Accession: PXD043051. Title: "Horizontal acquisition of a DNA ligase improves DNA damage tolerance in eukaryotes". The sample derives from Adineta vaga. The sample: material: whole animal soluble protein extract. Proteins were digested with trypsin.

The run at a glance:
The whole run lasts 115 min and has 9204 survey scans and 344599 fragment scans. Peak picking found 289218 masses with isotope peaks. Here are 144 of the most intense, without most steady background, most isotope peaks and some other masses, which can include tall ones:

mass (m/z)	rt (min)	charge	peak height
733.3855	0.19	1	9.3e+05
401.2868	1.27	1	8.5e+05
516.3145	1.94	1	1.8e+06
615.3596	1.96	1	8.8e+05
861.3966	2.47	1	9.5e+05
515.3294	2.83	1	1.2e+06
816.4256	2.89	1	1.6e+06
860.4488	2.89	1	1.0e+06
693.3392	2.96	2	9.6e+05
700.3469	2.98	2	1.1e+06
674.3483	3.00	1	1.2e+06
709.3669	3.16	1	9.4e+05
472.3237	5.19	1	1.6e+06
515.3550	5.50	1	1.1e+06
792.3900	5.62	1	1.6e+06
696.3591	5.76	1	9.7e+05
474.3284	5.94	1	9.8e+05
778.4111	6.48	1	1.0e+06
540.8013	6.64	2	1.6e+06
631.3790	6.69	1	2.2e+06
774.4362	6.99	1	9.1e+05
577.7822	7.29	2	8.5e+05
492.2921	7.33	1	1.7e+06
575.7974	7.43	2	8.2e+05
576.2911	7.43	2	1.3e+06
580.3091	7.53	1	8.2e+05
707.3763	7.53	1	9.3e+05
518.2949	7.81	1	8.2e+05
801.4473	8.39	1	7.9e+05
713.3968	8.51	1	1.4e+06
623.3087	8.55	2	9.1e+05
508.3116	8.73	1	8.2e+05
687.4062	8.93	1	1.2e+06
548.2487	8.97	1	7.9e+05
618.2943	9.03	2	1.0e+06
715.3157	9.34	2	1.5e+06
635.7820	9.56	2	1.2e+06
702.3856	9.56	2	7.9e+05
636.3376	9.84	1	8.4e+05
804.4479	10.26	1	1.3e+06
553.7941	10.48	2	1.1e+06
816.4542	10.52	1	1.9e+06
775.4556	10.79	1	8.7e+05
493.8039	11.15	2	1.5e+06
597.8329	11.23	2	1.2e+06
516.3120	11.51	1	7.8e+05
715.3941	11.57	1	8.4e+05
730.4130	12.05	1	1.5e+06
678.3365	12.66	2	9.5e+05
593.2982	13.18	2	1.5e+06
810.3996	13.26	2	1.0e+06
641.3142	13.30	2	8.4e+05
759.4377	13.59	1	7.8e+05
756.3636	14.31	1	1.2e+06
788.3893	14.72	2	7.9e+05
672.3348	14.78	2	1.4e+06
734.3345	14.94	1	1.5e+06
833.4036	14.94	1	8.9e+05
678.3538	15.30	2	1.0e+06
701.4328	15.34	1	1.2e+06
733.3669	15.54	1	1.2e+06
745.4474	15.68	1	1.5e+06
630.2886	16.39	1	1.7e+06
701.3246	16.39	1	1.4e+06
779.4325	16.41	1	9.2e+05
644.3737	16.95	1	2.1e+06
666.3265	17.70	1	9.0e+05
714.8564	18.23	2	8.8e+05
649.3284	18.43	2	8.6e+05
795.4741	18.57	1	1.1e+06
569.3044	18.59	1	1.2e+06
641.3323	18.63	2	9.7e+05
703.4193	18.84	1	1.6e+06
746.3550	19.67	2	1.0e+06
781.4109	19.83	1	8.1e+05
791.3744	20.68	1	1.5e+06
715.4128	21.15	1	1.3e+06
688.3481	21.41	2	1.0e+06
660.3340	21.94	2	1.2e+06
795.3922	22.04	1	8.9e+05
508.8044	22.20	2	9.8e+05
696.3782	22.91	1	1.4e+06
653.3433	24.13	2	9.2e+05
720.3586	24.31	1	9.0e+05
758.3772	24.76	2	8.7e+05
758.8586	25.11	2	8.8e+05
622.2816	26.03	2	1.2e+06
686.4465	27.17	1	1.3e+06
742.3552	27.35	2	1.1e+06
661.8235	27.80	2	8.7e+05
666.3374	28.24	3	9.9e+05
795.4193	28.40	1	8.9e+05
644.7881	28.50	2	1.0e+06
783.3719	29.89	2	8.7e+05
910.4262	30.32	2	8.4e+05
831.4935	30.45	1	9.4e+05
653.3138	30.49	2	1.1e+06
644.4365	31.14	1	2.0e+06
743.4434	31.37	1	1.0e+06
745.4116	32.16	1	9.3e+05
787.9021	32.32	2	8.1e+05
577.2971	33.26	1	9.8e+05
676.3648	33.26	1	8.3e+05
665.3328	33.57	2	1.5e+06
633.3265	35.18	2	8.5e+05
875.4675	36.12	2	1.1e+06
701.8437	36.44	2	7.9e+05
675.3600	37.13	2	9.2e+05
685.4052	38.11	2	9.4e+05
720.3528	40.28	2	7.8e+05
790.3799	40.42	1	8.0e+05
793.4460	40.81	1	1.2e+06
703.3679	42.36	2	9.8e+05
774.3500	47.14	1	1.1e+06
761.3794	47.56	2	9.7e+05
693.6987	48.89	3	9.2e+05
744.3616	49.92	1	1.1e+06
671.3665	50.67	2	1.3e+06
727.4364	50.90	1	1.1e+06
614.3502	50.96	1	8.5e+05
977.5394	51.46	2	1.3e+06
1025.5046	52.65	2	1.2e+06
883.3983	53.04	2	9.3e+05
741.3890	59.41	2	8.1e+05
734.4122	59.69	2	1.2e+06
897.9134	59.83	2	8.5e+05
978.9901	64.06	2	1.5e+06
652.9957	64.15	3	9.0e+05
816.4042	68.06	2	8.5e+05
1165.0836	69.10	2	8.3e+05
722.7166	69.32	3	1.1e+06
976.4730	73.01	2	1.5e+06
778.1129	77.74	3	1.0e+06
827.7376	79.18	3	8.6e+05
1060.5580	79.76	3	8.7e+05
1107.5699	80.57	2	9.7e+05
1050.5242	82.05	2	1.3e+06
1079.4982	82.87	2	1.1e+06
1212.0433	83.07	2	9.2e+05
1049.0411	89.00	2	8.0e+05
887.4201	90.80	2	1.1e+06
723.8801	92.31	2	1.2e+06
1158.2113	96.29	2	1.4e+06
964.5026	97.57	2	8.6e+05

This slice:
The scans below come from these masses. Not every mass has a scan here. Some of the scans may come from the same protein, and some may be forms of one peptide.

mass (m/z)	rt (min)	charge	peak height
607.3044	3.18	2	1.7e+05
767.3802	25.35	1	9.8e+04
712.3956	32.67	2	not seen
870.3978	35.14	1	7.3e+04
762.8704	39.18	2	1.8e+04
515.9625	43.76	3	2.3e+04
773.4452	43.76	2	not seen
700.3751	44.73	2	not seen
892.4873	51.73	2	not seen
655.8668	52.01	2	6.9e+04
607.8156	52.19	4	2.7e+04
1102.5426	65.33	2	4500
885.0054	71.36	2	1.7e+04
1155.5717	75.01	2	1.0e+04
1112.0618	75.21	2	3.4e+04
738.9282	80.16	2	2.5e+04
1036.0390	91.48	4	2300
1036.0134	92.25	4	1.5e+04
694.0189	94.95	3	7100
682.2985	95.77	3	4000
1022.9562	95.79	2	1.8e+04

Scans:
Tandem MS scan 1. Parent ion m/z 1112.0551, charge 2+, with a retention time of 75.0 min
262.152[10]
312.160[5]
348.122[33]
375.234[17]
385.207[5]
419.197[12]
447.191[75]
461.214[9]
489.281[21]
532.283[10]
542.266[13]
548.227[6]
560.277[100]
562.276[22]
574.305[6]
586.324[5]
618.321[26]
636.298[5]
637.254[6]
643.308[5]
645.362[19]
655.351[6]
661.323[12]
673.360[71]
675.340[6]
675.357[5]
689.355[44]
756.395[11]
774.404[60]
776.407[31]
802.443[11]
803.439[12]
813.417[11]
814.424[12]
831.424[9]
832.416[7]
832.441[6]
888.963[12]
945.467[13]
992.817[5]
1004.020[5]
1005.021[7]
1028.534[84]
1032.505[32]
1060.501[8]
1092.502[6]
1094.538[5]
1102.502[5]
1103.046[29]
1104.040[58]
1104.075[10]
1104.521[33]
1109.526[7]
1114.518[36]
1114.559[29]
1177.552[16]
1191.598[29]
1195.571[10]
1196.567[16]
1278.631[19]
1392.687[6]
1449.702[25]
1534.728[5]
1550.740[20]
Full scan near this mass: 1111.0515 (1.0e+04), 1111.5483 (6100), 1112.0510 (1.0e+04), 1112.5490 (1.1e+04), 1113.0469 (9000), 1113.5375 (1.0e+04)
Call: SEMVILTGNSYPELAENISR
Assignment confidence: near certain, 99%
Other possibilities: n/a
From: a variant or close relative of Ribose-phosphate pyrophosphokinase N-terminal domain-containing protein (EDS130_LOCUS11255, A0A814BIS0, Adineta ricciae)
Peak labels:
262.152[10] = y2+
312.160[5] = ?
348.122[33] = b3+
375.234[17] = y3+
385.207[5] = ?
419.197[12] = a4+
447.191[75] = b4+
461.214[9] = ?
489.281[21] = y4+
532.283[10] = a5+
542.266[13] = b5-H2O+
548.227[6] = ?
560.277[100] = b5+
562.276[22] = ?
574.305[6] = ?
586.324[5] = ?
618.321[26] = y5+
636.298[5] = ?
637.254[6] = ?
643.308[5] = ?
645.362[19] = a6+
655.351[6] = b6-H2O+
661.323[12] = ?
673.360[71] = b6+
675.340[6] = ?
675.357[5] = ?
689.355[44] = y6+
756.395[11] = b7-H2O+
774.404[60] = b7+
776.407[31] = ?
802.443[11] = y7+
803.439[12] = ?
813.417[11] = b8-H2O+
814.424[12] = ?
831.424[9] = b8+
832.416[7] = y15++
832.441[6] = ?
888.963[12] = y16++
945.467[13] = b9+
992.817[5] = ?
1004.020[5] = y18++
1005.021[7] = ?
1028.534[84] = y9+
1032.505[32] = b10+
1060.501[8] = ?
1092.502[6] = ?
1094.538[5] = ?
1102.502[5] = ?
1103.046[29] = precursor-H2O++
1104.040[58] = ?
1104.075[10] = ?
1104.521[33] = ?
1109.526[7] = ?
1114.518[36] = ?
1114.559[29] = ?
1177.552[16] = b11-H2O+
1191.598[29] = y10+
1195.571[10] = b11+
1196.567[16] = ?
1278.631[19] = y11+
1392.687[6] = y12+
1449.702[25] = y13+
1534.728[5] = b14+
1550.740[20] = y14+

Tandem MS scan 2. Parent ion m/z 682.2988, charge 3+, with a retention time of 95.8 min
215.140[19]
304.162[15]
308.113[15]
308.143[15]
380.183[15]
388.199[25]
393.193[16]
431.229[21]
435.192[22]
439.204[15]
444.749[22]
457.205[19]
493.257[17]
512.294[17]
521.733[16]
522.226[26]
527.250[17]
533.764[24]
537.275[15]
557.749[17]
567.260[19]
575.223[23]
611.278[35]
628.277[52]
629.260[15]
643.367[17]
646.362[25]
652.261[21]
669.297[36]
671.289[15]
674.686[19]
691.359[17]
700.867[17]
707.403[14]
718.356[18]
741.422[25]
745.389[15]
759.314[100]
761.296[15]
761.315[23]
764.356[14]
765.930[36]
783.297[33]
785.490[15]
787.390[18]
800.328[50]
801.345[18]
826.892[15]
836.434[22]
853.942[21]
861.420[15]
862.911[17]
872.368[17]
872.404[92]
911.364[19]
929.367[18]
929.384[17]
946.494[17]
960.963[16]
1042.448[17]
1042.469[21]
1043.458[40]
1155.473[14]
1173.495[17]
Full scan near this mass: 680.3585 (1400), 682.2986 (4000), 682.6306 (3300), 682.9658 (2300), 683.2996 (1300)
Call: DPNDNLMELMIMSYAC(+57.02)K
Assignment confidence: very likely, 90%
Other possibilities: n/a
From: Ribose-phosphate pyrophosphokinase N-terminal domain-containing protein (EDS130_LOCUS11255, A0A814BIS0, Adineta ricciae)
Peak labels:
215.140[19] = ?
304.162[15] = ?
308.113[15] = ?
308.143[15] = ?
380.183[15] = ?
388.199[25] = ?
393.193[16] = ?
431.229[21] = ?
435.192[22] = ?
439.204[15] = ?
444.749[22] = ?
457.205[19] = internal NDNL
493.257[17] = ?
512.294[17] = ?
521.733[16] = ?
522.226[26] = ?
527.250[17] = ?
533.764[24] = ?
537.275[15] = ?
557.749[17] = ?
567.260[19] = ?
575.223[23] = ?
611.278[35] = ?
628.277[52] = y5+
629.260[15] = ?
643.367[17] = ?
646.362[25] = ?
652.261[21] = b6-NH3+
669.297[36] = b6+
671.289[15] = ?
674.686[19] = ?
691.359[17] = ?
700.867[17] = ?
707.403[14] = ?
718.356[18] = ?
741.422[25] = ?
745.389[15] = ?
759.314[100] = y6+
761.296[15] = ?
761.315[23] = ?
764.356[14] = ?
765.930[36] = ?
783.297[33] = b7-NH3+
785.490[15] = ?
787.390[18] = ?
800.328[50] = b7+
801.345[18] = ?
826.892[15] = ?
836.434[22] = ?
853.942[21] = ?
861.420[15] = ?
862.911[17] = ?
872.368[17] = ?
872.404[92] = y7+
911.364[19] = b8-H2O+
929.367[18] = b8+
929.384[17] = ?
946.494[17] = ?
960.963[16] = ?
1042.448[17] = b9+
1042.469[21] = ?
1043.458[40] = ?
1155.473[14] = b10-H2O+
1173.495[17] = b10+

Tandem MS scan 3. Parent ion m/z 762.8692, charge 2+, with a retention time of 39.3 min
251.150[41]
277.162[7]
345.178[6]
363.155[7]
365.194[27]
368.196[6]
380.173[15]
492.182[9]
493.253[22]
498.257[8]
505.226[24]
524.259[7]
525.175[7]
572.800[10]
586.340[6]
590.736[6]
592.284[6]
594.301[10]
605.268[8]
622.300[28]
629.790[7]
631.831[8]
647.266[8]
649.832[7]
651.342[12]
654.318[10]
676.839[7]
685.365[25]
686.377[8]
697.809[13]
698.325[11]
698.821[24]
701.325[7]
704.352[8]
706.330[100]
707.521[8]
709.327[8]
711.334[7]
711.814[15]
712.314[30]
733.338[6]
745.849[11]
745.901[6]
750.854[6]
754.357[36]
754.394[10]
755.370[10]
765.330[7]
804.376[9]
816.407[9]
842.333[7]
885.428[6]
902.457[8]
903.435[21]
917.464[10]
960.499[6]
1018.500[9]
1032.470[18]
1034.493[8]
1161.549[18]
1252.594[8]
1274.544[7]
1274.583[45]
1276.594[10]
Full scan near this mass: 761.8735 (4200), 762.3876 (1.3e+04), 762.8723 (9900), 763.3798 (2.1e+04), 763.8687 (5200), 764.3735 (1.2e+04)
Call: IHNQESMSYLFR
Assignment confidence: near certain, 99%
Other possibilities: n/a
From: Ribose-phosphate pyrophosphokinase N-terminal domain-containing protein (EDS130_LOCUS11255, A0A814BIS0, Adineta ricciae)
Peak labels:
251.150[41] = b2+
277.162[7] = ?
345.178[6] = ?
363.155[7] = ?
365.194[27] = b3+
368.196[6] = ?
380.173[15] = ?
492.182[9] = ?
493.253[22] = b4+
498.257[8] = ?
505.226[24] = ?
524.259[7] = ?
525.175[7] = ?
572.800[10] = ?
586.340[6] = ?
590.736[6] = ?
592.284[6] = ?
594.301[10] = a5+
605.268[8] = b5-NH3+
622.300[28] = b5+
629.790[7] = ?
631.831[8] = ?
647.266[8] = ?
649.832[7] = ?
651.342[12] = ?
654.318[10] = ?
676.839[7] = ?
685.365[25] = y5+
686.377[8] = ?
697.809[13] = y11-NH3++
698.325[11] = ?
698.821[24] = ?
701.325[7] = ?
704.352[8] = ?
706.330[100] = y11++
707.521[8] = ?
709.327[8] = b6+
711.334[7] = ?
711.814[15] = ?
712.314[30] = ?
733.338[6] = ?
745.849[11] = ?
745.901[6] = ?
750.854[6] = ?
754.357[36] = precursor-NH3++
754.394[10] = ?
755.370[10] = ?
765.330[7] = ?
804.376[9] = ?
816.407[9] = y6+
842.333[7] = ?
885.428[6] = y7-H2O+
902.457[8] = ?
903.435[21] = y7+
917.464[10] = ?
960.499[6] = ?
1018.500[9] = ?
1032.470[18] = y8+
1034.493[8] = ?
1161.549[18] = ?
1252.594[8] = ?
1274.544[7] = ?
1274.583[45] = y10+
1276.594[10] = ?

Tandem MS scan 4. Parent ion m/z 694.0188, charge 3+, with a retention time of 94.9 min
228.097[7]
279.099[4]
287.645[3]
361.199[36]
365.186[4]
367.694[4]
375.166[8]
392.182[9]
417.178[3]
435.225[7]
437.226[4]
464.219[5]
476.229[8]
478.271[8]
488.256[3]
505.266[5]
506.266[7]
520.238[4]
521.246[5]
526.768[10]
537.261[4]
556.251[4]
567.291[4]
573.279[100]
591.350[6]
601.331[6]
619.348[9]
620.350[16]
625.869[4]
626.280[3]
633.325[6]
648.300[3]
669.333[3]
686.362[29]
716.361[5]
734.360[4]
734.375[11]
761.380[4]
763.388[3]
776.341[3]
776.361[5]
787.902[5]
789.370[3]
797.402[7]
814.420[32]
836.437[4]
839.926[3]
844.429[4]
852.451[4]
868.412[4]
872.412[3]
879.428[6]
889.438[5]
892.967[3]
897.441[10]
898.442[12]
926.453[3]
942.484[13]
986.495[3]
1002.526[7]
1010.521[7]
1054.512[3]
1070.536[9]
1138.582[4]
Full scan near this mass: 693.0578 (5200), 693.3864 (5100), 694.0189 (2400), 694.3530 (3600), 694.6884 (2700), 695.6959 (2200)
Call: ASSFLLDYIQQQIPDWR
Assignment confidence: near certain, 99%
Other possibilities: n/a
From: Ribose-phosphate pyrophosphokinase N-terminal domain-containing protein (EDS130_LOCUS11255, A0A814BIS0, Adineta ricciae)
Peak labels:
228.097[7] = b3-H2O+
279.099[4] = internal DY
287.645[3] = ?
361.199[36] = y2+
365.186[4] = ?
367.694[4] = ?
375.166[8] = b4-H2O+
392.182[9] = internal LDY
417.178[3] = ?
435.225[7] = internal SSFL
437.226[4] = ?
464.219[5] = ?
476.229[8] = y3+
478.271[8] = a5+
488.256[3] = b5-H2O+
505.266[5] = internal LLDY
506.266[7] = b5+
520.238[4] = internal DYIQ
521.246[5] = ?
526.768[10] = y8-H2O++
537.261[4] = ?
556.251[4] = y4-NH3+
567.291[4] = ?
573.279[100] = y4+
591.350[6] = a6+
601.331[6] = b6-H2O+
619.348[9] = b6+
620.350[16] = ?
625.869[4] = ?
626.280[3] = ?
633.325[6] = ?
648.300[3] = ?
669.333[3] = y5-NH3+
686.362[29] = y5+
716.361[5] = b7-H2O+
734.360[4] = ?
734.375[11] = b7+
761.380[4] = ?
763.388[3] = ?
776.341[3] = ?
776.361[5] = ?
787.902[5] = y12++
789.370[3] = ?
797.402[7] = y6-NH3+
814.420[32] = y6+
836.437[4] = ?
839.926[3] = ?
844.429[4] = ?
852.451[4] = ?
868.412[4] = ?
872.412[3] = ?
879.428[6] = b8-H2O+
889.438[5] = ?
892.967[3] = ?
897.441[10] = b8+
898.442[12] = b8+ iso1
926.453[3] = ?
942.484[13] = y7+
986.495[3] = ?
1002.526[7] = ?
1010.521[7] = b9+
1054.512[3] = ?
1070.536[9] = y8+
1138.582[4] = b10+

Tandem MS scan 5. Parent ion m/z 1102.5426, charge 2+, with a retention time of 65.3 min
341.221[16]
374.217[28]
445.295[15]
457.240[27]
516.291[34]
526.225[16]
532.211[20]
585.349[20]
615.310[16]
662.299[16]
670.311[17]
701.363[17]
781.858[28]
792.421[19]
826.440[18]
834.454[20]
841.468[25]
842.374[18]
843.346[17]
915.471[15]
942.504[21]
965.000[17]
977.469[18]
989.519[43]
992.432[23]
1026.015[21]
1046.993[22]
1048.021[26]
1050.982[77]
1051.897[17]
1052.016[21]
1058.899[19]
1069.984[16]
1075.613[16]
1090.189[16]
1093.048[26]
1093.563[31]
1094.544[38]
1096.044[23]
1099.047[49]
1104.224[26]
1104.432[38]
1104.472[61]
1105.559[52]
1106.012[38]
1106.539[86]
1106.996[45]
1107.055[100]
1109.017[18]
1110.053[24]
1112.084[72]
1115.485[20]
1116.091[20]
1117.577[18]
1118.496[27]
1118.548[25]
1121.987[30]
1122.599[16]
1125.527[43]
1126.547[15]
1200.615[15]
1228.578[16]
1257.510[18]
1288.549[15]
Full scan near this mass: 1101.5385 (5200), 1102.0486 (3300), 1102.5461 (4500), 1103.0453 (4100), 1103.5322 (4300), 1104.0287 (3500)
Call: no peptide assigned

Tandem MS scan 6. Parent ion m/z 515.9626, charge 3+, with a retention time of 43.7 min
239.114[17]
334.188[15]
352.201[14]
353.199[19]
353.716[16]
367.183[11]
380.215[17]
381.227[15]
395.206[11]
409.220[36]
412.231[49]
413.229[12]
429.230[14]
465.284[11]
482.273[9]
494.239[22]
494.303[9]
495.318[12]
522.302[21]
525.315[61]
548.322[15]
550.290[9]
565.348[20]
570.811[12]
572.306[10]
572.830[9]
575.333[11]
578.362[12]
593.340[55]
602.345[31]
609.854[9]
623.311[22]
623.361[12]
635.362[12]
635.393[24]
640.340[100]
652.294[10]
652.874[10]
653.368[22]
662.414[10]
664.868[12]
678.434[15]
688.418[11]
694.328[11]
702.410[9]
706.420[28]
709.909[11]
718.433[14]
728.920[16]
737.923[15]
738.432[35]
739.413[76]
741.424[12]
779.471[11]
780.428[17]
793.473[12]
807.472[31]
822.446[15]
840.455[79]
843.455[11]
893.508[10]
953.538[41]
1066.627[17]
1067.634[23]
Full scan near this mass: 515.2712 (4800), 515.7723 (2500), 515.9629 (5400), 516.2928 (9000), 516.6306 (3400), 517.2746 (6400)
Call: AGLTHLITVDLHQK
Assignment confidence: near certain, 99%
Other possibilities: n/a
From: Ribose-phosphate pyrophosphokinase N-terminal domain-containing protein (EDS130_LOCUS11255, A0A814BIS0, Adineta ricciae)
Peak labels:
239.114[17] = internal TH
334.188[15] = internal LTH-H2O
352.201[14] = internal LTH
353.199[19] = ?
353.716[16] = b7++
367.183[11] = ?
380.215[17] = ?
381.227[15] = ?
395.206[11] = y3-NH3+
409.220[36] = internal GLTH
412.231[49] = y3+
413.229[12] = ?
429.230[14] = internal ITVD
465.284[11] = internal LTHL
482.273[9] = ?
494.239[22] = internal DLHQ
494.303[9] = ?
495.318[12] = ?
522.302[21] = ?
525.315[61] = y4+
548.322[15] = ?
550.290[9] = ?
565.348[20] = a6+
570.811[12] = ?
572.306[10] = ?
572.830[9] = ?
575.333[11] = b6-H2O+
578.362[12] = ?
593.340[55] = b6+
602.345[31] = y10++
609.854[9] = ?
623.311[22] = y5-NH3+
623.361[12] = ?
635.362[12] = ?
635.393[24] = ?
640.340[100] = y5+
652.294[10] = ?
652.874[10] = y11++
653.368[22] = ?
662.414[10] = ?
664.868[12] = ?
678.434[15] = a7+
688.418[11] = b7-H2O+
694.328[11] = ?
702.410[9] = ?
706.420[28] = b7+
709.909[11] = ?
718.433[14] = ?
728.920[16] = y13-H2O++
737.923[15] = y13++
738.432[35] = ?
739.413[76] = y6+
741.424[12] = ?
779.471[11] = a8+
780.428[17] = ?
793.473[12] = ?
807.472[31] = b8+
822.446[15] = y7-H2O+
840.455[79] = y7+
843.455[11] = ?
893.508[10] = ?
953.538[41] = y8+
1066.627[17] = y9+
1067.634[23] = y9+ iso1

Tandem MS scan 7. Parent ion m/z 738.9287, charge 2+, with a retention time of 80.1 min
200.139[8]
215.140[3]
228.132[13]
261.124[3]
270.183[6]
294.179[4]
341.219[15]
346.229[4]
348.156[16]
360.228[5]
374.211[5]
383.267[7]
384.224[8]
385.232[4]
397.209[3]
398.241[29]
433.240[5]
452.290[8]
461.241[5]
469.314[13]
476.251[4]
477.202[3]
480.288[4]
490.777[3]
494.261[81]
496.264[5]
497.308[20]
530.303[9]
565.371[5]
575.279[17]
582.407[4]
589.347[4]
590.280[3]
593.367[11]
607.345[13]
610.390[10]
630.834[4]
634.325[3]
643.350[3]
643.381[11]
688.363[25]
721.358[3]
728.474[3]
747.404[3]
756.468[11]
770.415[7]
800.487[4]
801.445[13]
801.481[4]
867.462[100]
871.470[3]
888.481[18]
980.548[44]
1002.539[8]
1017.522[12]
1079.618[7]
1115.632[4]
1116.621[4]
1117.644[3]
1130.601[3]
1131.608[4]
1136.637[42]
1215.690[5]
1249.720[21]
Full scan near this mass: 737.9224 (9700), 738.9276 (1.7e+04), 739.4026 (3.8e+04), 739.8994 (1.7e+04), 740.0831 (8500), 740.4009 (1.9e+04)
Call: NIIGVLPYLPYSK
Assignment confidence: near certain, 99%
Other possibilities: n/a
From: Ribose-phosphate pyrophosphokinase N-terminal domain-containing protein (EDS130_LOCUS11255, A0A814BIS0, Adineta ricciae)
Peak labels:
200.139[8] = a2+
215.140[3] = ?
228.132[13] = b2+
261.124[3] = internal PY
270.183[6] = internal IGV
294.179[4] = ?
341.219[15] = b3+
346.229[4] = ?
348.156[16] = ?
360.228[5] = ?
374.211[5] = internal LPY
383.267[7] = internal IIGV
384.224[8] = ?
385.232[4] = ?
397.209[3] = y3+
398.241[29] = b4+
433.240[5] = ?
452.290[8] = ?
461.241[5] = ?
469.314[13] = a5+
476.251[4] = y4-H2O+
477.202[3] = ?
480.288[4] = ?
490.777[3] = y8++
494.261[81] = y4+
496.264[5] = ?
497.308[20] = b5+
530.303[9] = ?
565.371[5] = ?
575.279[17] = ?
582.407[4] = ?
589.347[4] = ?
590.280[3] = ?
593.367[11] = b6-NH3+
607.345[13] = y5+
610.390[10] = b6+
630.834[4] = ?
634.325[3] = internal PYLPY
643.350[3] = ?
643.381[11] = ?
688.363[25] = ?
721.358[3] = internal PYLPYS
728.474[3] = ?
747.404[3] = ?
756.468[11] = ?
770.415[7] = y6+
800.487[4] = ?
801.445[13] = ?
801.481[4] = ?
867.462[100] = y7+
871.470[3] = ?
888.481[18] = ?
980.548[44] = y8+
1002.539[8] = ?
1017.522[12] = ?
1079.618[7] = y9+
1115.632[4] = ?
1116.621[4] = ?
1117.644[3] = ?
1130.601[3] = ?
1131.608[4] = ?
1136.637[42] = y10+
1215.690[5] = ?
1249.720[21] = y11+
Likely also present: FAELESILGDIDR [z=2] - 348.156 = b3+ | 461.241 = b4+ | 575.279 = y5+ | 590.280 = b5+ | 688.363 = y6+ | 801.445 = y7+ | 888.481 = y8+ | 1017.522 = y9+ | 1130.601 = y10+

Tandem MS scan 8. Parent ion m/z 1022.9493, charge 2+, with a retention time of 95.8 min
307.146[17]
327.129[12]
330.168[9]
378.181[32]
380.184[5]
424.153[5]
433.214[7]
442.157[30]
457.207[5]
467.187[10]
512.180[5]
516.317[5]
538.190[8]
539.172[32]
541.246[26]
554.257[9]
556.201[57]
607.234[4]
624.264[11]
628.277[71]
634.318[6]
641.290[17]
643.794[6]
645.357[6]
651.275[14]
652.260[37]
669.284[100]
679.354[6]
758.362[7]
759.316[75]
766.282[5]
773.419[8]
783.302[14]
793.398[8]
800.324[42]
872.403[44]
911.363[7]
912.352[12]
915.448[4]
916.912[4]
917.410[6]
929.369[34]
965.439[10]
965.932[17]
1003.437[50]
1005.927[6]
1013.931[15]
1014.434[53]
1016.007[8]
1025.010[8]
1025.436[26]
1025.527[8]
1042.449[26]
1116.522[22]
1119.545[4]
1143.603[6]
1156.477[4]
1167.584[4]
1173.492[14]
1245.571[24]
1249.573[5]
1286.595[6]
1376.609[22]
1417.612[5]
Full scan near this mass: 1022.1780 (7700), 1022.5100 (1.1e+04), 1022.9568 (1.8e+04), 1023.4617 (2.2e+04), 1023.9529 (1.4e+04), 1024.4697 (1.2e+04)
The same neutral mass as scan 2, at another charge and at about the same time. Recurring here: that scan's b6+, b7+, b8+, b9+, b10+, y5+, y6+ and y7+.
Call: DPNDNLMELMIMSYAC(+57.02)K
Assignment confidence: near certain, 99%
Other possibilities: n/a
From: Ribose-phosphate pyrophosphokinase N-terminal domain-containing protein (EDS130_LOCUS11255, A0A814BIS0, Adineta ricciae)
Peak labels:
307.146[17] = y2+
327.129[12] = b3+
330.168[9] = ?
378.181[32] = y3+
380.184[5] = ?
424.153[5] = ?
433.214[7] = ?
442.157[30] = b4+
457.207[5] = internal NDNL
467.187[10] = ?
512.180[5] = ?
516.317[5] = ?
538.190[8] = b5-H2O+
539.172[32] = b5-NH3+
541.246[26] = y4+
554.257[9] = internal PNDNL
556.201[57] = b5+
607.234[4] = ?
624.264[11] = ?
628.277[71] = y5+
634.318[6] = ?
641.290[17] = a6+
643.794[6] = ?
645.357[6] = ?
651.275[14] = b6-H2O+
652.260[37] = b6-NH3+
669.284[100] = b6+
679.354[6] = ?
758.362[7] = ?
759.316[75] = y6+
766.282[5] = ?
773.419[8] = ?
783.302[14] = b7-NH3+
793.398[8] = ?
800.324[42] = b7+
872.403[44] = y7+
911.363[7] = b8-H2O+
912.352[12] = b8-NH3+
915.448[4] = ?
916.912[4] = y15++
917.410[6] = y15++ iso1
929.369[34] = b8+
965.439[10] = y16++
965.932[17] = y16++ iso1
1003.437[50] = y8+
1005.927[6] = ?
1013.931[15] = precursor-H2O++
1014.434[53] = precursor-NH3++
1016.007[8] = ?
1025.010[8] = ?
1025.436[26] = b9-NH3+
1025.527[8] = ?
1042.449[26] = b9+
1116.522[22] = y9+
1119.545[4] = ?
1143.603[6] = ?
1156.477[4] = b10-NH3+
1167.584[4] = ?
1173.492[14] = b10+
1245.571[24] = y10+
1249.573[5] = ?
1286.595[6] = ?
1376.609[22] = y11+
1417.612[5] = b12+

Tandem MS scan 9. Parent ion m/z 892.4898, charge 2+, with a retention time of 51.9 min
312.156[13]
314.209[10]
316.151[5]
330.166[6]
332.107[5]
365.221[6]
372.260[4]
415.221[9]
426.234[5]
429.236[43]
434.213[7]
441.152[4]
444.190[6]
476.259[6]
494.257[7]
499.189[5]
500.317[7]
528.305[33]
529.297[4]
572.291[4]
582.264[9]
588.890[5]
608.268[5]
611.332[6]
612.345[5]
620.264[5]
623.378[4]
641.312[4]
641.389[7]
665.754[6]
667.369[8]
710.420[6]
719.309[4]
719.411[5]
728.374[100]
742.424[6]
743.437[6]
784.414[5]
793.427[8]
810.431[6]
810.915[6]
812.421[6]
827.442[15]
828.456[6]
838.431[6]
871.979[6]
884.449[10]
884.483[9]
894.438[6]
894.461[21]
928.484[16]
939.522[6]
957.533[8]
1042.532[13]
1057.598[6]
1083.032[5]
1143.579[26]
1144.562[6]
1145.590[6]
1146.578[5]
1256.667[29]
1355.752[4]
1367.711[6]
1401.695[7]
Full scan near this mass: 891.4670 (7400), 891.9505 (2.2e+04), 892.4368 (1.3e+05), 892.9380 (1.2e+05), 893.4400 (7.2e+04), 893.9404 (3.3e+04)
Call: ISEVVITNTVPHEFAK
Assignment confidence: near certain, 99%
Other possibilities: n/a
From: a variant or close relative of Ribose-phosphate pyrophosphokinase N-terminal domain-containing protein (EDS130_LOCUS11255, A0A814BIS0, Adineta ricciae)
Peak labels:
312.156[13] = b3-H2O+
314.209[10] = internal VIT
316.151[5] = internal SEV
330.166[6] = b3+
332.107[5] = ?
365.221[6] = y3+
372.260[4] = ?
415.221[9] = internal SEVV
426.234[5] = ?
429.236[43] = b4+
434.213[7] = ?
441.152[4] = ?
444.190[6] = ?
476.259[6] = y4-H2O+
494.257[7] = y4+
499.189[5] = ?
500.317[7] = ?
528.305[33] = b5+
529.297[4] = ?
572.291[4] = y10++
582.264[9] = internal PHEFA
588.890[5] = ?
608.268[5] = ?
611.332[6] = ?
612.345[5] = ?
620.264[5] = ?
623.378[4] = b6-H2O+
641.312[4] = ?
641.389[7] = b6+
665.754[6] = ?
667.369[8] = ?
710.420[6] = ?
719.309[4] = ?
719.411[5] = ?
728.374[100] = y6+
742.424[6] = b7+
743.437[6] = ?
784.414[5] = ?
793.427[8] = ?
810.431[6] = b15-H2O++
810.915[6] = b15-NH3++
812.421[6] = ?
827.442[15] = y7+
828.456[6] = ?
838.431[6] = ?
871.979[6] = ?
884.449[10] = ?
884.483[9] = ?
894.438[6] = ?
894.461[21] = ?
928.484[16] = y8+
939.522[6] = b9-H2O+
957.533[8] = b9+
1042.532[13] = y9+
1057.598[6] = ?
1083.032[5] = ?
1143.579[26] = y10+
1144.562[6] = ?
1145.590[6] = ?
1146.578[5] = ?
1256.667[29] = y11+
1355.752[4] = y12+
1367.711[6] = ?
1401.695[7] = ?

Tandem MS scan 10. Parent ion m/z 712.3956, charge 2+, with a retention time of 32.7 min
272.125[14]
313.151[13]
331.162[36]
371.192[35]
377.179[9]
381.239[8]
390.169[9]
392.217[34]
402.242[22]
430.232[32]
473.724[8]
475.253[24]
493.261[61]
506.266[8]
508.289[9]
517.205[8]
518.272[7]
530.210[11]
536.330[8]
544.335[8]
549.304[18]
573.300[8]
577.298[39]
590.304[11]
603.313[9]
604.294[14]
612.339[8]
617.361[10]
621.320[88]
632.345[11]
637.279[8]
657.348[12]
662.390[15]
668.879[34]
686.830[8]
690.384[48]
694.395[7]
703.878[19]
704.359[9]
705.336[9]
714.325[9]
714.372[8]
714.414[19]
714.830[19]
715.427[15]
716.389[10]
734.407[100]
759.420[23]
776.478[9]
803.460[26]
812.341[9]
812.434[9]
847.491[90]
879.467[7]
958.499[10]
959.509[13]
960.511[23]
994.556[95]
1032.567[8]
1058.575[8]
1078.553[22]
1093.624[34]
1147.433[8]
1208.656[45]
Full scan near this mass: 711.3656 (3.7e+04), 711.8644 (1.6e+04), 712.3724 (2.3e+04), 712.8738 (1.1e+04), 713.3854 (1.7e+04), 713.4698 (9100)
Call: SKDVFIIQTGSTK
Assignment confidence: near certain, 99%
Other possibilities: n/a
From: Ribose-phosphate pyrophosphokinase N-terminal domain-containing protein (EDS130_LOCUS11255, A0A814BIS0, Adineta ricciae)
Peak labels:
272.125[14] = ?
313.151[13] = b3-H2O+
331.162[36] = b3+
371.192[35] = ?
377.179[9] = ?
381.239[8] = ?
390.169[9] = ?
392.217[34] = y4+
402.242[22] = b7++
430.232[32] = b4+
473.724[8] = ?
475.253[24] = y5-H2O+
493.261[61] = y5+
506.266[8] = ?
508.289[9] = ?
517.205[8] = ?
518.272[7] = ?
530.210[11] = ?
536.330[8] = ?
544.335[8] = ?
549.304[18] = a5+
573.300[8] = ?
577.298[39] = b5+
590.304[11] = ?
603.313[9] = y6-H2O+
604.294[14] = y6-NH3+
612.339[8] = ?
617.361[10] = ?
621.320[88] = y6+
632.345[11] = ?
637.279[8] = ?
657.348[12] = ?
662.390[15] = a6+
668.879[34] = y12++
686.830[8] = ?
690.384[48] = b6+
694.395[7] = ?
703.878[19] = precursor-NH3++
704.359[9] = ?
705.336[9] = ?
714.325[9] = ?
714.372[8] = ?
714.414[19] = ?
714.830[19] = ?
715.427[15] = ?
716.389[10] = y7-H2O+
734.407[100] = y7+
759.420[23] = ?
776.478[9] = ?
803.460[26] = b7+
812.341[9] = ?
812.434[9] = ?
847.491[90] = y8+
879.467[7] = ?
958.499[10] = ?
959.509[13] = ?
960.511[23] = ?
994.556[95] = y9+
1032.567[8] = b9+
1058.575[8] = ?
1078.553[22] = ?
1093.624[34] = y10+
1147.433[8] = ?
1208.656[45] = y11+

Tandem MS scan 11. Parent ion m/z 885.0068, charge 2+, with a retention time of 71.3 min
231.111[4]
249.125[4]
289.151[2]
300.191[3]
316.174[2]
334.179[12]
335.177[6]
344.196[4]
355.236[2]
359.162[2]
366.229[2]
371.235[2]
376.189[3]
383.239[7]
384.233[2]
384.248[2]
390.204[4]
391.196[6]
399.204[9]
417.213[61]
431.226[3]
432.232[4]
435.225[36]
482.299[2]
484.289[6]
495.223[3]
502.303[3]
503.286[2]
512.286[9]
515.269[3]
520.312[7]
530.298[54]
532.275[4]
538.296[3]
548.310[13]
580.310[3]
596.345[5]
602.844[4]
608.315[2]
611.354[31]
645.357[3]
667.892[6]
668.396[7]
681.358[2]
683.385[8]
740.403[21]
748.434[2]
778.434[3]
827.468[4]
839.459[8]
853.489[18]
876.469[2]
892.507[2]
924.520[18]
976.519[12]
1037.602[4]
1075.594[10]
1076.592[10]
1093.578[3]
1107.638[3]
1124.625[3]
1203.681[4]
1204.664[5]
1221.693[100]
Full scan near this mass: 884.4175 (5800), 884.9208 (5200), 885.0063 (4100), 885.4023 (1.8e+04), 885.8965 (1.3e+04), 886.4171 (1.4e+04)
Call: SVFTIPSLALGSNVHVK
Assignment confidence: near certain, 99%
Other possibilities: n/a
From: Ribose-phosphate pyrophosphokinase N-terminal domain-containing protein (EDS130_LOCUS11255, A0A814BIS0, Adineta ricciae)
Peak labels:
231.111[4] = internal FT-H2O
249.125[4] = internal FT
289.151[2] = ?
300.191[3] = ?
316.174[2] = ?
334.179[12] = b3+
335.177[6] = ?
344.196[4] = ?
355.236[2] = internal LALG
359.162[2] = ?
366.229[2] = ?
371.235[2] = ?
376.189[3] = ?
383.239[7] = y3+
384.233[2] = ?
384.248[2] = ?
390.204[4] = ?
391.196[6] = ?
399.204[9] = ?
417.213[61] = b4-H2O+
431.226[3] = ?
432.232[4] = ?
435.225[36] = b4+
482.299[2] = y4+
484.289[6] = ?
495.223[3] = ?
502.303[3] = ?
503.286[2] = ?
512.286[9] = ?
515.269[3] = ?
520.312[7] = a5+
530.298[54] = b5-H2O+
532.275[4] = ?
538.296[3] = ?
548.310[13] = b5+
580.310[3] = ?
596.345[5] = y5+
602.844[4] = y12-NH3++
608.315[2] = ?
611.354[31] = y12++
645.357[3] = b6+
667.892[6] = y13++
668.396[7] = y13++ iso1
681.358[2] = ?
683.385[8] = y6+
740.403[21] = y7+
748.434[2] = ?
778.434[3] = ?
827.468[4] = b8-H2O+
839.459[8] = ?
853.489[18] = y8+
876.469[2] = ?
892.507[2] = ?
924.520[18] = y9+
976.519[12] = ?
1037.602[4] = y10+
1075.594[10] = ?
1076.592[10] = ?
1093.578[3] = ?
1107.638[3] = ?
1124.625[3] = y11+
1203.681[4] = y12-H2O+
1204.664[5] = y12-NH3+
1221.693[100] = y12+

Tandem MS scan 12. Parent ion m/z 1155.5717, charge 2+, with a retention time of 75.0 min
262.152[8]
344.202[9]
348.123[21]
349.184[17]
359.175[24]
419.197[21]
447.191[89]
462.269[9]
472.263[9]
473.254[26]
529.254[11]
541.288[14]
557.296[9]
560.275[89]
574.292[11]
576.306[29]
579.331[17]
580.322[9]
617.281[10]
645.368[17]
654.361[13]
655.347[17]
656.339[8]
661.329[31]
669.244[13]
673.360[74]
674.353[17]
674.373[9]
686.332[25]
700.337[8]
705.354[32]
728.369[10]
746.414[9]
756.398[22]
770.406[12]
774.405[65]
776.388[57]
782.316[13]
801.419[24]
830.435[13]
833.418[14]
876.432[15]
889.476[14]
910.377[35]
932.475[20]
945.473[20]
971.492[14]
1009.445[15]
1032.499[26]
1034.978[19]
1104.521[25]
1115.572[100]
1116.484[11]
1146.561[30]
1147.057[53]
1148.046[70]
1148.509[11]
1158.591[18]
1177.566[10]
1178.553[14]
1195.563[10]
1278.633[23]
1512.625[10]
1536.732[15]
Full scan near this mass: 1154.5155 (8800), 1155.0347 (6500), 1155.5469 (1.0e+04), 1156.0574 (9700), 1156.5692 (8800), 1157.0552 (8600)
Call: SEMVILTGNSYPELAENISSR
Assignment confidence: near certain, 99%
Other possibilities: n/a
From: Ribose-phosphate pyrophosphokinase N-terminal domain-containing protein (EDS130_LOCUS11255, A0A814BIS0, Adineta ricciae)
Peak labels:
262.152[8] = y2+
344.202[9] = internal MVI
348.123[21] = b3+
349.184[17] = y3+
359.175[24] = ?
419.197[21] = a4+
447.191[89] = b4+
462.269[9] = y4+
472.263[9] = ?
473.254[26] = ?
529.254[11] = ?
541.288[14] = ?
557.296[9] = ?
560.275[89] = b5+
574.292[11] = ?
576.306[29] = y5+
579.331[17] = ?
580.322[9] = ?
617.281[10] = ?
645.368[17] = a6+
654.361[13] = ?
655.347[17] = b6-H2O+
656.339[8] = ?
661.329[31] = ?
669.244[13] = ?
673.360[74] = b6+
674.353[17] = ?
674.373[9] = ?
686.332[25] = ?
700.337[8] = ?
705.354[32] = y6+
728.369[10] = ?
746.414[9] = a7+
756.398[22] = b7-H2O+
770.406[12] = ?
774.405[65] = b7+
776.388[57] = y7+
782.316[13] = ?
801.419[24] = ?
830.435[13] = ?
833.418[14] = ?
876.432[15] = ?
889.476[14] = y8+
910.377[35] = ?
932.475[20] = y17++
945.473[20] = b9+
971.492[14] = ?
1009.445[15] = ?
1032.499[26] = b10+
1034.978[19] = ?
1104.521[25] = ?
1115.572[100] = y10+
1116.484[11] = ?
1146.561[30] = precursor-H2O++
1147.057[53] = precursor-NH3++
1148.046[70] = ?
1148.509[11] = ?
1158.591[18] = ?
1177.566[10] = b11-H2O+
1178.553[14] = b11-NH3+
1195.563[10] = b11+
1278.633[23] = y11+
1512.625[10] = ?
1536.732[15] = y14+

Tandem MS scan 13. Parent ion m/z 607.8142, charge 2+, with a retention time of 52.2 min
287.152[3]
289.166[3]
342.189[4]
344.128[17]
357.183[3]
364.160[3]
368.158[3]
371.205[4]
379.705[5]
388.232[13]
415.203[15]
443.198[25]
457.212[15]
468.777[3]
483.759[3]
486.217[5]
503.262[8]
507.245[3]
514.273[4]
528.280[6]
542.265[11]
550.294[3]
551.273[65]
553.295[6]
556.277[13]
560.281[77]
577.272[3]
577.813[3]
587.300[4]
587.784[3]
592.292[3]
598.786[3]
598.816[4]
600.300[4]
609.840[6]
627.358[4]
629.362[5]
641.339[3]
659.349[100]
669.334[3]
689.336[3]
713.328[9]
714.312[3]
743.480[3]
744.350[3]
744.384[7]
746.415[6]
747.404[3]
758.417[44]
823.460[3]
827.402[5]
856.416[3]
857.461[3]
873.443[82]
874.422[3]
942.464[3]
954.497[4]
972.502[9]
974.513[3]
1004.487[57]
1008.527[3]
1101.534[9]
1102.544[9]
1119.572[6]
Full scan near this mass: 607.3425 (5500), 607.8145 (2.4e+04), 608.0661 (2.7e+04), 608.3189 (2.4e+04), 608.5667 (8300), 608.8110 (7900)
Call: LPMDVVGDVGGR
Assignment confidence: near certain, 99%
Other possibilities: n/a
From: Ribose-phosphate pyrophosphokinase N-terminal domain-containing protein (EDS130_LOCUS11255, A0A814BIS0, Adineta ricciae)
Peak labels:
287.152[3] = ?
289.166[3] = y3+
342.189[4] = b3+
344.128[17] = internal PMD
357.183[3] = ?
364.160[3] = ?
368.158[3] = ?
371.205[4] = y4-NH3+
379.705[5] = ?
388.232[13] = y4+
415.203[15] = ?
443.198[25] = internal PMDV
457.212[15] = b4+
468.777[3] = ?
483.759[3] = ?
486.217[5] = ?
503.262[8] = y5+
507.245[3] = ?
514.273[4] = ?
528.280[6] = ?
542.265[11] = y6-H2O+
550.294[3] = ?
551.273[65] = y11++
553.295[6] = ?
556.277[13] = b5+
560.281[77] = y6+
577.272[3] = ?
577.813[3] = ?
587.300[4] = ?
587.784[3] = ?
592.292[3] = ?
598.786[3] = ?
598.816[4] = precursor-H2O++
600.300[4] = ?
609.840[6] = ?
627.358[4] = ?
629.362[5] = ?
641.339[3] = y7-H2O+
659.349[100] = y7+
669.334[3] = ?
689.336[3] = ?
713.328[9] = ?
714.312[3] = ?
743.480[3] = ?
744.350[3] = ?
744.384[7] = ?
746.415[6] = ?
747.404[3] = ?
758.417[44] = y8+
823.460[3] = ?
827.402[5] = b8+
856.416[3] = y9-NH3+
857.461[3] = ?
873.443[82] = y9+
874.422[3] = ?
942.464[3] = ?
954.497[4] = ?
972.502[9] = ?
974.513[3] = ?
1004.487[57] = y10+
1008.527[3] = ?
1101.534[9] = y11+
1102.544[9] = y11+ iso1
1119.572[6] = ?

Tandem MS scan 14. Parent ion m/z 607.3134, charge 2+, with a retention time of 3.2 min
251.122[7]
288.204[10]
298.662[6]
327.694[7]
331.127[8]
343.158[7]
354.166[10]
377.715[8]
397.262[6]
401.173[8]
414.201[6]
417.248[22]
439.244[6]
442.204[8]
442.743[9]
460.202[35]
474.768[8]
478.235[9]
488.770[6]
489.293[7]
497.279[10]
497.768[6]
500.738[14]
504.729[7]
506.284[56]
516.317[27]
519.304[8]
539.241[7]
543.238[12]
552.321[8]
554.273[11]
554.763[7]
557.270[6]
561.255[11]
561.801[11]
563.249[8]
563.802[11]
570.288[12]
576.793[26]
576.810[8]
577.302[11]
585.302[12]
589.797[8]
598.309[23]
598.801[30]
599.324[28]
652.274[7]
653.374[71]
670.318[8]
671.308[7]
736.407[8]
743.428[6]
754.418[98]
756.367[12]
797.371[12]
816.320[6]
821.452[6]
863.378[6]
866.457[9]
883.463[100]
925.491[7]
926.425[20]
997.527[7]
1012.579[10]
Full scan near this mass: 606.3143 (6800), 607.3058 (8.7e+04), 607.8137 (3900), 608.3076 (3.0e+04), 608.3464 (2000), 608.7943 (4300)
Call: SDKETHVEIR
Assignment confidence: near certain, 99%
Other possibilities: n/a
From: Ribose-phosphate pyrophosphokinase N-terminal domain-containing protein (EDS130_LOCUS11255, A0A814BIS0, Adineta ricciae)
Peak labels:
251.122[7] = ?
288.204[10] = y2+
298.662[6] = ?
327.694[7] = ?
331.127[8] = ?
343.158[7] = ?
354.166[10] = ?
377.715[8] = y6++
397.262[6] = ?
401.173[8] = ?
414.201[6] = ?
417.248[22] = y3+
439.244[6] = ?
442.204[8] = ?
442.743[9] = ?
460.202[35] = b4+
474.768[8] = ?
478.235[9] = ?
488.770[6] = ?
489.293[7] = ?
497.279[10] = y8-H2O++
497.768[6] = y8-NH3++
500.738[14] = ?
504.729[7] = ?
506.284[56] = y8++
516.317[27] = y4+
519.304[8] = ?
539.241[7] = ?
543.238[12] = b5-H2O+
552.321[8] = ?
554.273[11] = ?
554.763[7] = ?
557.270[6] = ?
561.255[11] = b5+
561.801[11] = ?
563.249[8] = ?
563.802[11] = y9++
570.288[12] = ?
576.793[26] = ?
576.810[8] = ?
577.302[11] = ?
585.302[12] = ?
589.797[8] = ?
598.309[23] = precursor-H2O++
598.801[30] = precursor-NH3++
599.324[28] = ?
652.274[7] = ?
653.374[71] = y5+
670.318[8] = ?
671.308[7] = ?
736.407[8] = y6-H2O+
743.428[6] = ?
754.418[98] = y6+
756.367[12] = ?
797.371[12] = b7+
816.320[6] = ?
821.452[6] = ?
863.378[6] = ?
866.457[9] = ?
883.463[100] = y7+
925.491[7] = ?
926.425[20] = b8+
997.527[7] = ?
1012.579[10] = ?

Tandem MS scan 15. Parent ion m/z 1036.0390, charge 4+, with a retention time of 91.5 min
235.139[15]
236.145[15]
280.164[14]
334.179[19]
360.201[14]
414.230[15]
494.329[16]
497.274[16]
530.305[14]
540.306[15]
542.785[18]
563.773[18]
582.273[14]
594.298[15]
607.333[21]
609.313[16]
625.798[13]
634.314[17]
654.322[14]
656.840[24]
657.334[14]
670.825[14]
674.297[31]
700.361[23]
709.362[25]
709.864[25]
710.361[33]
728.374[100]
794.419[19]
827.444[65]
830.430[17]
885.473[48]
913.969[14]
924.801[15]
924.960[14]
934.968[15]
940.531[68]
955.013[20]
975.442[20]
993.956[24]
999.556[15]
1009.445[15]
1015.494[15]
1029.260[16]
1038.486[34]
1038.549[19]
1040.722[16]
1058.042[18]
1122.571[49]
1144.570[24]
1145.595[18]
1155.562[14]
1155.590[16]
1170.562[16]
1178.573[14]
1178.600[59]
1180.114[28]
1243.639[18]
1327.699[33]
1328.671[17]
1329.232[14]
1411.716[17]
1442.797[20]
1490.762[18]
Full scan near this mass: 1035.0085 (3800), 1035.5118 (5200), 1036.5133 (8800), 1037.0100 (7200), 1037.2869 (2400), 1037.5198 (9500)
Call: VYALATHALFTNDAPSLIEESQISEVVVTNTVPHEFAK
Assignment confidence: toss-up, 60%
Other possibilities: n/a
From: Ribose-phosphate pyrophosphokinase N-terminal domain-containing protein (EDS130_LOCUS11255, A0A814BIS0, Adineta ricciae), if the peptide is right
Peak labels:
235.139[15] = ?
236.145[15] = ?
280.164[14] = ?
334.179[19] = b3+
360.201[14] = ?
414.230[15] = b8++
494.329[16] = ?
497.274[16] = ?
530.305[14] = ?
540.306[15] = internal PSLIE
542.785[18] = ?
563.773[18] = y10-NH3++
582.273[14] = internal PHEFA
594.298[15] = ?
607.333[21] = ?
609.313[16] = ?
625.798[13] = ?
634.314[17] = ?
654.322[14] = ?
656.840[24] = ?
657.334[14] = ?
670.825[14] = ?
674.297[31] = ?
700.361[23] = b13-H2O++
709.362[25] = b13++
709.864[25] = b13++ iso1
710.361[33] = y6-H2O+
728.374[100] = y6+
794.419[19] = ?
827.444[65] = b8+
830.430[17] = ?
885.473[48] = y16++
913.969[14] = ?
924.801[15] = ?
924.960[14] = ?
934.968[15] = ?
940.531[68] = b9+
955.013[20] = ?
975.442[20] = ?
993.956[24] = ?
999.556[15] = ?
1009.445[15] = ?
1015.494[15] = ?
1029.260[16] = ?
1038.486[34] = ?
1038.549[19] = ?
1040.722[16] = ?
1058.042[18] = ?
1122.571[49] = b21++
1144.570[24] = ?
1145.595[18] = ?
1155.562[14] = ?
1155.590[16] = ?
1170.562[16] = ?
1178.573[14] = ?
1178.600[59] = y21++
1180.114[28] = ?
1243.639[18] = ?
1327.699[33] = ?
1328.671[17] = ?
1329.232[14] = ?
1411.716[17] = y26-NH3++
1442.797[20] = ?
1490.762[18] = b28-H2O++

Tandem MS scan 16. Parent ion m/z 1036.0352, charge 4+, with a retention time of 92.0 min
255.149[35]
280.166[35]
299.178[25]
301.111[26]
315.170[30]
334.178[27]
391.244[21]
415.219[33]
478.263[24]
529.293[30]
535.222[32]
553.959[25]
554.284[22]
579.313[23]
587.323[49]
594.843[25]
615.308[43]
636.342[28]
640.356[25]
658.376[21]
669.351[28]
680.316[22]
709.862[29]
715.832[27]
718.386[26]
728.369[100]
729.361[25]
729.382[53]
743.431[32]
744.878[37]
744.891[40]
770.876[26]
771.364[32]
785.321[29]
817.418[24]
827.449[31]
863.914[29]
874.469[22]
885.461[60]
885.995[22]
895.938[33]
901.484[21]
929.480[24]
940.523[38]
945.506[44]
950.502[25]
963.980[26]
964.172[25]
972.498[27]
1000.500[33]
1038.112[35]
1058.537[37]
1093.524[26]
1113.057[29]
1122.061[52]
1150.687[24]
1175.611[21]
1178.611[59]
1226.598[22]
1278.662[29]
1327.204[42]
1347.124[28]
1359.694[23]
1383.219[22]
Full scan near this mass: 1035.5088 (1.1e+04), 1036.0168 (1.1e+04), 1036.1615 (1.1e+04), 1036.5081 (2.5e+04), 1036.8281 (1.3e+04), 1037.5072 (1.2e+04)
Call: VYALATHALFTNDAPSLIEESQISEVVVTNTVPHEFAK
Assignment confidence: toss-up, 60%
Other possibilities: n/a
From: Ribose-phosphate pyrophosphokinase N-terminal domain-containing protein (EDS130_LOCUS11255, A0A814BIS0, Adineta ricciae), if the peptide is right
Peak labels:
255.149[35] = ?
280.166[35] = ?
299.178[25] = ?
301.111[26] = ?
315.170[30] = ?
334.178[27] = b3+
391.244[21] = ?
415.219[33] = internal SEVV
478.263[24] = ?
529.293[30] = ?
535.222[32] = ?
553.959[25] = ?
554.284[22] = ?
579.313[23] = ?
587.323[49] = ?
594.843[25] = ?
615.308[43] = ?
636.342[28] = ?
640.356[25] = ?
658.376[21] = ?
669.351[28] = ?
680.316[22] = ?
709.862[29] = ?
715.832[27] = ?
718.386[26] = ?
728.369[100] = y6+
729.361[25] = ?
729.382[53] = ?
743.431[32] = ?
744.878[37] = b14++
744.891[40] = ?
770.876[26] = ?
771.364[32] = ?
785.321[29] = ?
817.418[24] = ?
827.449[31] = b8+
863.914[29] = ?
874.469[22] = ?
885.461[60] = y16++
885.995[22] = ?
895.938[33] = ?
901.484[21] = ?
929.480[24] = ?
940.523[38] = b9+
945.506[44] = ?
950.502[25] = ?
963.980[26] = ?
964.172[25] = ?
972.498[27] = ?
1000.500[33] = ?
1038.112[35] = ?
1058.537[37] = ?
1093.524[26] = ?
1113.057[29] = y20-H2O++
1122.061[52] = y20++
1150.687[24] = ?
1175.611[21] = ?
1178.611[59] = y21++
1226.598[22] = ?
1278.662[29] = y23++
1327.204[42] = y24++
1347.124[28] = ?
1359.694[23] = ?
1383.219[22] = ?

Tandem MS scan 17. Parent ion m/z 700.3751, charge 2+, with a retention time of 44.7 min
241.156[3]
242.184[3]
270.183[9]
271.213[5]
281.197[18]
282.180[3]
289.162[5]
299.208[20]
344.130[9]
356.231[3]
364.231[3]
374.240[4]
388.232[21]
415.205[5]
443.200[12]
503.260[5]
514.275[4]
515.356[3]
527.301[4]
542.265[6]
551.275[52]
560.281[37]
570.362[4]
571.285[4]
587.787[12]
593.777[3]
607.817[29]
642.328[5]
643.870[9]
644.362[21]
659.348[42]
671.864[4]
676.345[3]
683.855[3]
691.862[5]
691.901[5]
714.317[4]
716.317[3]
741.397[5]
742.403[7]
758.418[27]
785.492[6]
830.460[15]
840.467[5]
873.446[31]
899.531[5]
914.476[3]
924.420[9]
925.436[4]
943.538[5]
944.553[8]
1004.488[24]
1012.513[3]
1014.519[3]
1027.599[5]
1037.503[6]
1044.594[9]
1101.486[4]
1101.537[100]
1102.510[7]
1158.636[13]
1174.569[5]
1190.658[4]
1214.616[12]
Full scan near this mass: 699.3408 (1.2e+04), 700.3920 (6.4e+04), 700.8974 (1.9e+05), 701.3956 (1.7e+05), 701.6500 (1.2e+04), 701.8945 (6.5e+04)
Compared with scan 13, the neutral mass is about 185.12 Da heavier. Recurring here: that scan's y5+, y6+, y7+, y8+, y9+, y10+, y11+ and y11++. Shifted by that mass: scan 13's b3+ to 527.301 (b5+ here), b4+ to 642.328 (b6+ here), b5+ to 741.397 (b7+ here), b8+ to 1012.513 (b10+ here).
Call: GKLPMDVVGDVGGR
Assignment confidence: near certain, 99%
Other possibilities: n/a
From: Ribose-phosphate pyrophosphokinase N-terminal domain-containing protein (EDS130_LOCUS11255, A0A814BIS0, Adineta ricciae)
Peak labels:
241.156[3] = ?
242.184[3] = ?
270.183[9] = ?
271.213[5] = a3+
281.197[18] = b3-H2O+
282.180[3] = b3-NH3+
289.162[5] = y3+
299.208[20] = b3+
344.130[9] = internal PMD
356.231[3] = ?
364.231[3] = ?
374.240[4] = ?
388.232[21] = y4+
415.205[5] = ?
443.200[12] = internal PMDV
503.260[5] = y5+
514.275[4] = ?
515.356[3] = ?
527.301[4] = b5+
542.265[6] = y6-H2O+
551.275[52] = y11++
560.281[37] = y6+
570.362[4] = ?
571.285[4] = ?
587.787[12] = ?
593.777[3] = ?
607.817[29] = y12++
642.328[5] = b6+
643.870[9] = ?
644.362[21] = ?
659.348[42] = y7+
671.864[4] = y13++
676.345[3] = ?
683.855[3] = ?
691.862[5] = precursor-NH3++
691.901[5] = ?
714.317[4] = ?
716.317[3] = ?
741.397[5] = b7+
742.403[7] = ?
758.418[27] = y8+
785.492[6] = ?
830.460[15] = ?
840.467[5] = b8+
873.446[31] = y9+
899.531[5] = ?
914.476[3] = ?
924.420[9] = ?
925.436[4] = ?
943.538[5] = ?
944.553[8] = ?
1004.488[24] = y10+
1012.513[3] = b10+
1014.519[3] = ?
1027.599[5] = ?
1037.503[6] = ?
1044.594[9] = ?
1101.486[4] = ?
1101.537[100] = y11+
1102.510[7] = ?
1158.636[13] = ?
1174.569[5] = ?
1190.658[4] = ?
1214.616[12] = y12+
Likely also present: LPYQNVQALQVK [z=2] - 374.240 = y3+ | 785.492 = y7+ | 899.531 = y8+ | 914.476 = b8+ | 1027.599 = y9+ | 1190.658 = y10+

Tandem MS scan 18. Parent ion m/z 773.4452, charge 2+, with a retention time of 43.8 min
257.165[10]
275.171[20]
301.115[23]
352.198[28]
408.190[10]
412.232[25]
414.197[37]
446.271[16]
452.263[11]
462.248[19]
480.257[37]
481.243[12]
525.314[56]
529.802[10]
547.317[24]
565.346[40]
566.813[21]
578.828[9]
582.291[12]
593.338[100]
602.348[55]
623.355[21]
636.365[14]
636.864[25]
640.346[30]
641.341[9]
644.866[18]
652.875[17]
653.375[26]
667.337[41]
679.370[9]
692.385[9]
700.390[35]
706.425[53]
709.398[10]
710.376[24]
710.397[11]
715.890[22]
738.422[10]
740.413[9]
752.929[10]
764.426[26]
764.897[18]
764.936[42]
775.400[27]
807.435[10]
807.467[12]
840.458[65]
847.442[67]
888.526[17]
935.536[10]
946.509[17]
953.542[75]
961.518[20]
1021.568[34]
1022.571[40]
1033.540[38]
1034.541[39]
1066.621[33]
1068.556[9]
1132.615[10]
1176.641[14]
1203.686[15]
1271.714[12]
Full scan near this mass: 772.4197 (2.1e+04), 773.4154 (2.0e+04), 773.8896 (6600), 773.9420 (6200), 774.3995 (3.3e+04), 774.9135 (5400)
Same neutral mass as scan 6, in a different charge state and at about the same time. Recurring here: that scan's y3+, y4+, y5+, y7+, y8+, y9+, y10++ and y11++.
Call: AGLTHLITVDLHQK
Assignment confidence: near certain, 99%
Other possibilities: n/a
From: Ribose-phosphate pyrophosphokinase N-terminal domain-containing protein (EDS130_LOCUS11255, A0A814BIS0, Adineta ricciae)
Peak labels:
257.165[10] = ?
275.171[20] = y2+
301.115[23] = ?
352.198[28] = internal LTH
408.190[10] = ?
412.232[25] = y3+
414.197[37] = ?
446.271[16] = ?
452.263[11] = a5+
462.248[19] = b5-H2O+
480.257[37] = b5+
481.243[12] = ?
525.314[56] = y4+
529.802[10] = ?
547.317[24] = ?
565.346[40] = a6+
566.813[21] = ?
578.828[9] = ?
582.291[12] = ?
593.338[100] = b6+
602.348[55] = y10++
623.355[21] = ?
636.365[14] = b12++
636.864[25] = ?
640.346[30] = y5+
641.341[9] = ?
644.866[18] = ?
652.875[17] = y11++
653.375[26] = y11++ iso1
667.337[41] = ?
679.370[9] = ?
692.385[9] = ?
700.390[35] = b13++
706.425[53] = b7+
709.398[10] = ?
710.376[24] = ?
710.397[11] = ?
715.890[22] = ?
738.422[10] = ?
740.413[9] = ?
752.929[10] = ?
764.426[26] = precursor-H2O++
764.897[18] = ?
764.936[42] = precursor-NH3++
775.400[27] = ?
807.435[10] = ?
807.467[12] = b8+
840.458[65] = y7+
847.442[67] = ?
888.526[17] = b9-H2O+
935.536[10] = y8-H2O+
946.509[17] = ?
953.542[75] = y8+
961.518[20] = ?
1021.568[34] = b10+
1022.571[40] = b10+ iso1
1033.540[38] = ?
1034.541[39] = ?
1066.621[33] = y9+
1068.556[9] = ?
1132.615[10] = ?
1176.641[14] = ?
1203.686[15] = y10+
1271.714[12] = b12+

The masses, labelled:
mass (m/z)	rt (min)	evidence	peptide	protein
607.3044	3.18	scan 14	SDKETHVEIR	Ribose-phosphate pyrophosphokinase N-terminal domain-containing protein (A0A814BIS0)
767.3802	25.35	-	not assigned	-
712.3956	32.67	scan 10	SKDVFIIQTGSTK	Ribose-phosphate pyrophosphokinase N-terminal domain-containing protein (A0A814BIS0)
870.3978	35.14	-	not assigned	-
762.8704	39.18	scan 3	IHNQESMSYLFR	Ribose-phosphate pyrophosphokinase N-terminal domain-containing protein (A0A814BIS0)
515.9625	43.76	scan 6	AGLTHLITVDLHQK	Ribose-phosphate pyrophosphokinase N-terminal domain-containing protein (A0A814BIS0)
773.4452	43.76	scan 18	AGLTHLITVDLHQK	Ribose-phosphate pyrophosphokinase N-terminal domain-containing protein (A0A814BIS0)
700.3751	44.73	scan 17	GKLPMDVVGDVGGR	Ribose-phosphate pyrophosphokinase N-terminal domain-containing protein (A0A814BIS0)
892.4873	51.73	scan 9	ISEVVITNTVPHEFAK	a variant or close relative of Ribose-phosphate pyrophosphokinase N-terminal domain-containing protein (A0A814BIS0)
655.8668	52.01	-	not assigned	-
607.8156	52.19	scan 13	LPMDVVGDVGGR	Ribose-phosphate pyrophosphokinase N-terminal domain-containing protein (A0A814BIS0)
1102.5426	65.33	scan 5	not assigned	-
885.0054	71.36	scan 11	SVFTIPSLALGSNVHVK	Ribose-phosphate pyrophosphokinase N-terminal domain-containing protein (A0A814BIS0)
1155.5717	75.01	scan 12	SEMVILTGNSYPELAENISSR	Ribose-phosphate pyrophosphokinase N-terminal domain-containing protein (A0A814BIS0)
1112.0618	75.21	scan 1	SEMVILTGNSYPELAENISR	a variant or close relative of Ribose-phosphate pyrophosphokinase N-terminal domain-containing protein (A0A814BIS0)
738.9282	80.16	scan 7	NIIGVLPYLPYSK	Ribose-phosphate pyrophosphokinase N-terminal domain-containing protein (A0A814BIS0)
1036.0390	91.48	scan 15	VYALATHALFTNDAPSLIEESQISEVVVTNTVPHEFAK (uncertain)	Ribose-phosphate pyrophosphokinase N-terminal domain-containing protein (A0A814BIS0), if the peptide is right
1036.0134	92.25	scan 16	VYALATHALFTNDAPSLIEESQISEVVVTNTVPHEFAK (uncertain)	Ribose-phosphate pyrophosphokinase N-terminal domain-containing protein (A0A814BIS0), if the peptide is right
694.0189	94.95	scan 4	ASSFLLDYIQQQIPDWR	Ribose-phosphate pyrophosphokinase N-terminal domain-containing protein (A0A814BIS0)
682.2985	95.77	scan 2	DPNDNLMELMIMSYAC(+57.02)K	Ribose-phosphate pyrophosphokinase N-terminal domain-containing protein (A0A814BIS0)
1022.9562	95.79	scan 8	DPNDNLMELMIMSYAC(+57.02)K	Ribose-phosphate pyrophosphokinase N-terminal domain-containing protein (A0A814BIS0)

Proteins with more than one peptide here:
- Scans 1, 2, 3, 4, 6, 7, 8, 9, 10, 11, 12, 13, 14, 17 and 18: 13 peptides of Ribose-phosphate pyrophosphokinase N-terminal domain-containing protein (EDS130_LOCUS11255, A0A814BIS0, Adineta ricciae) or of its close relatives. Scans 15 and 16 may belong here too.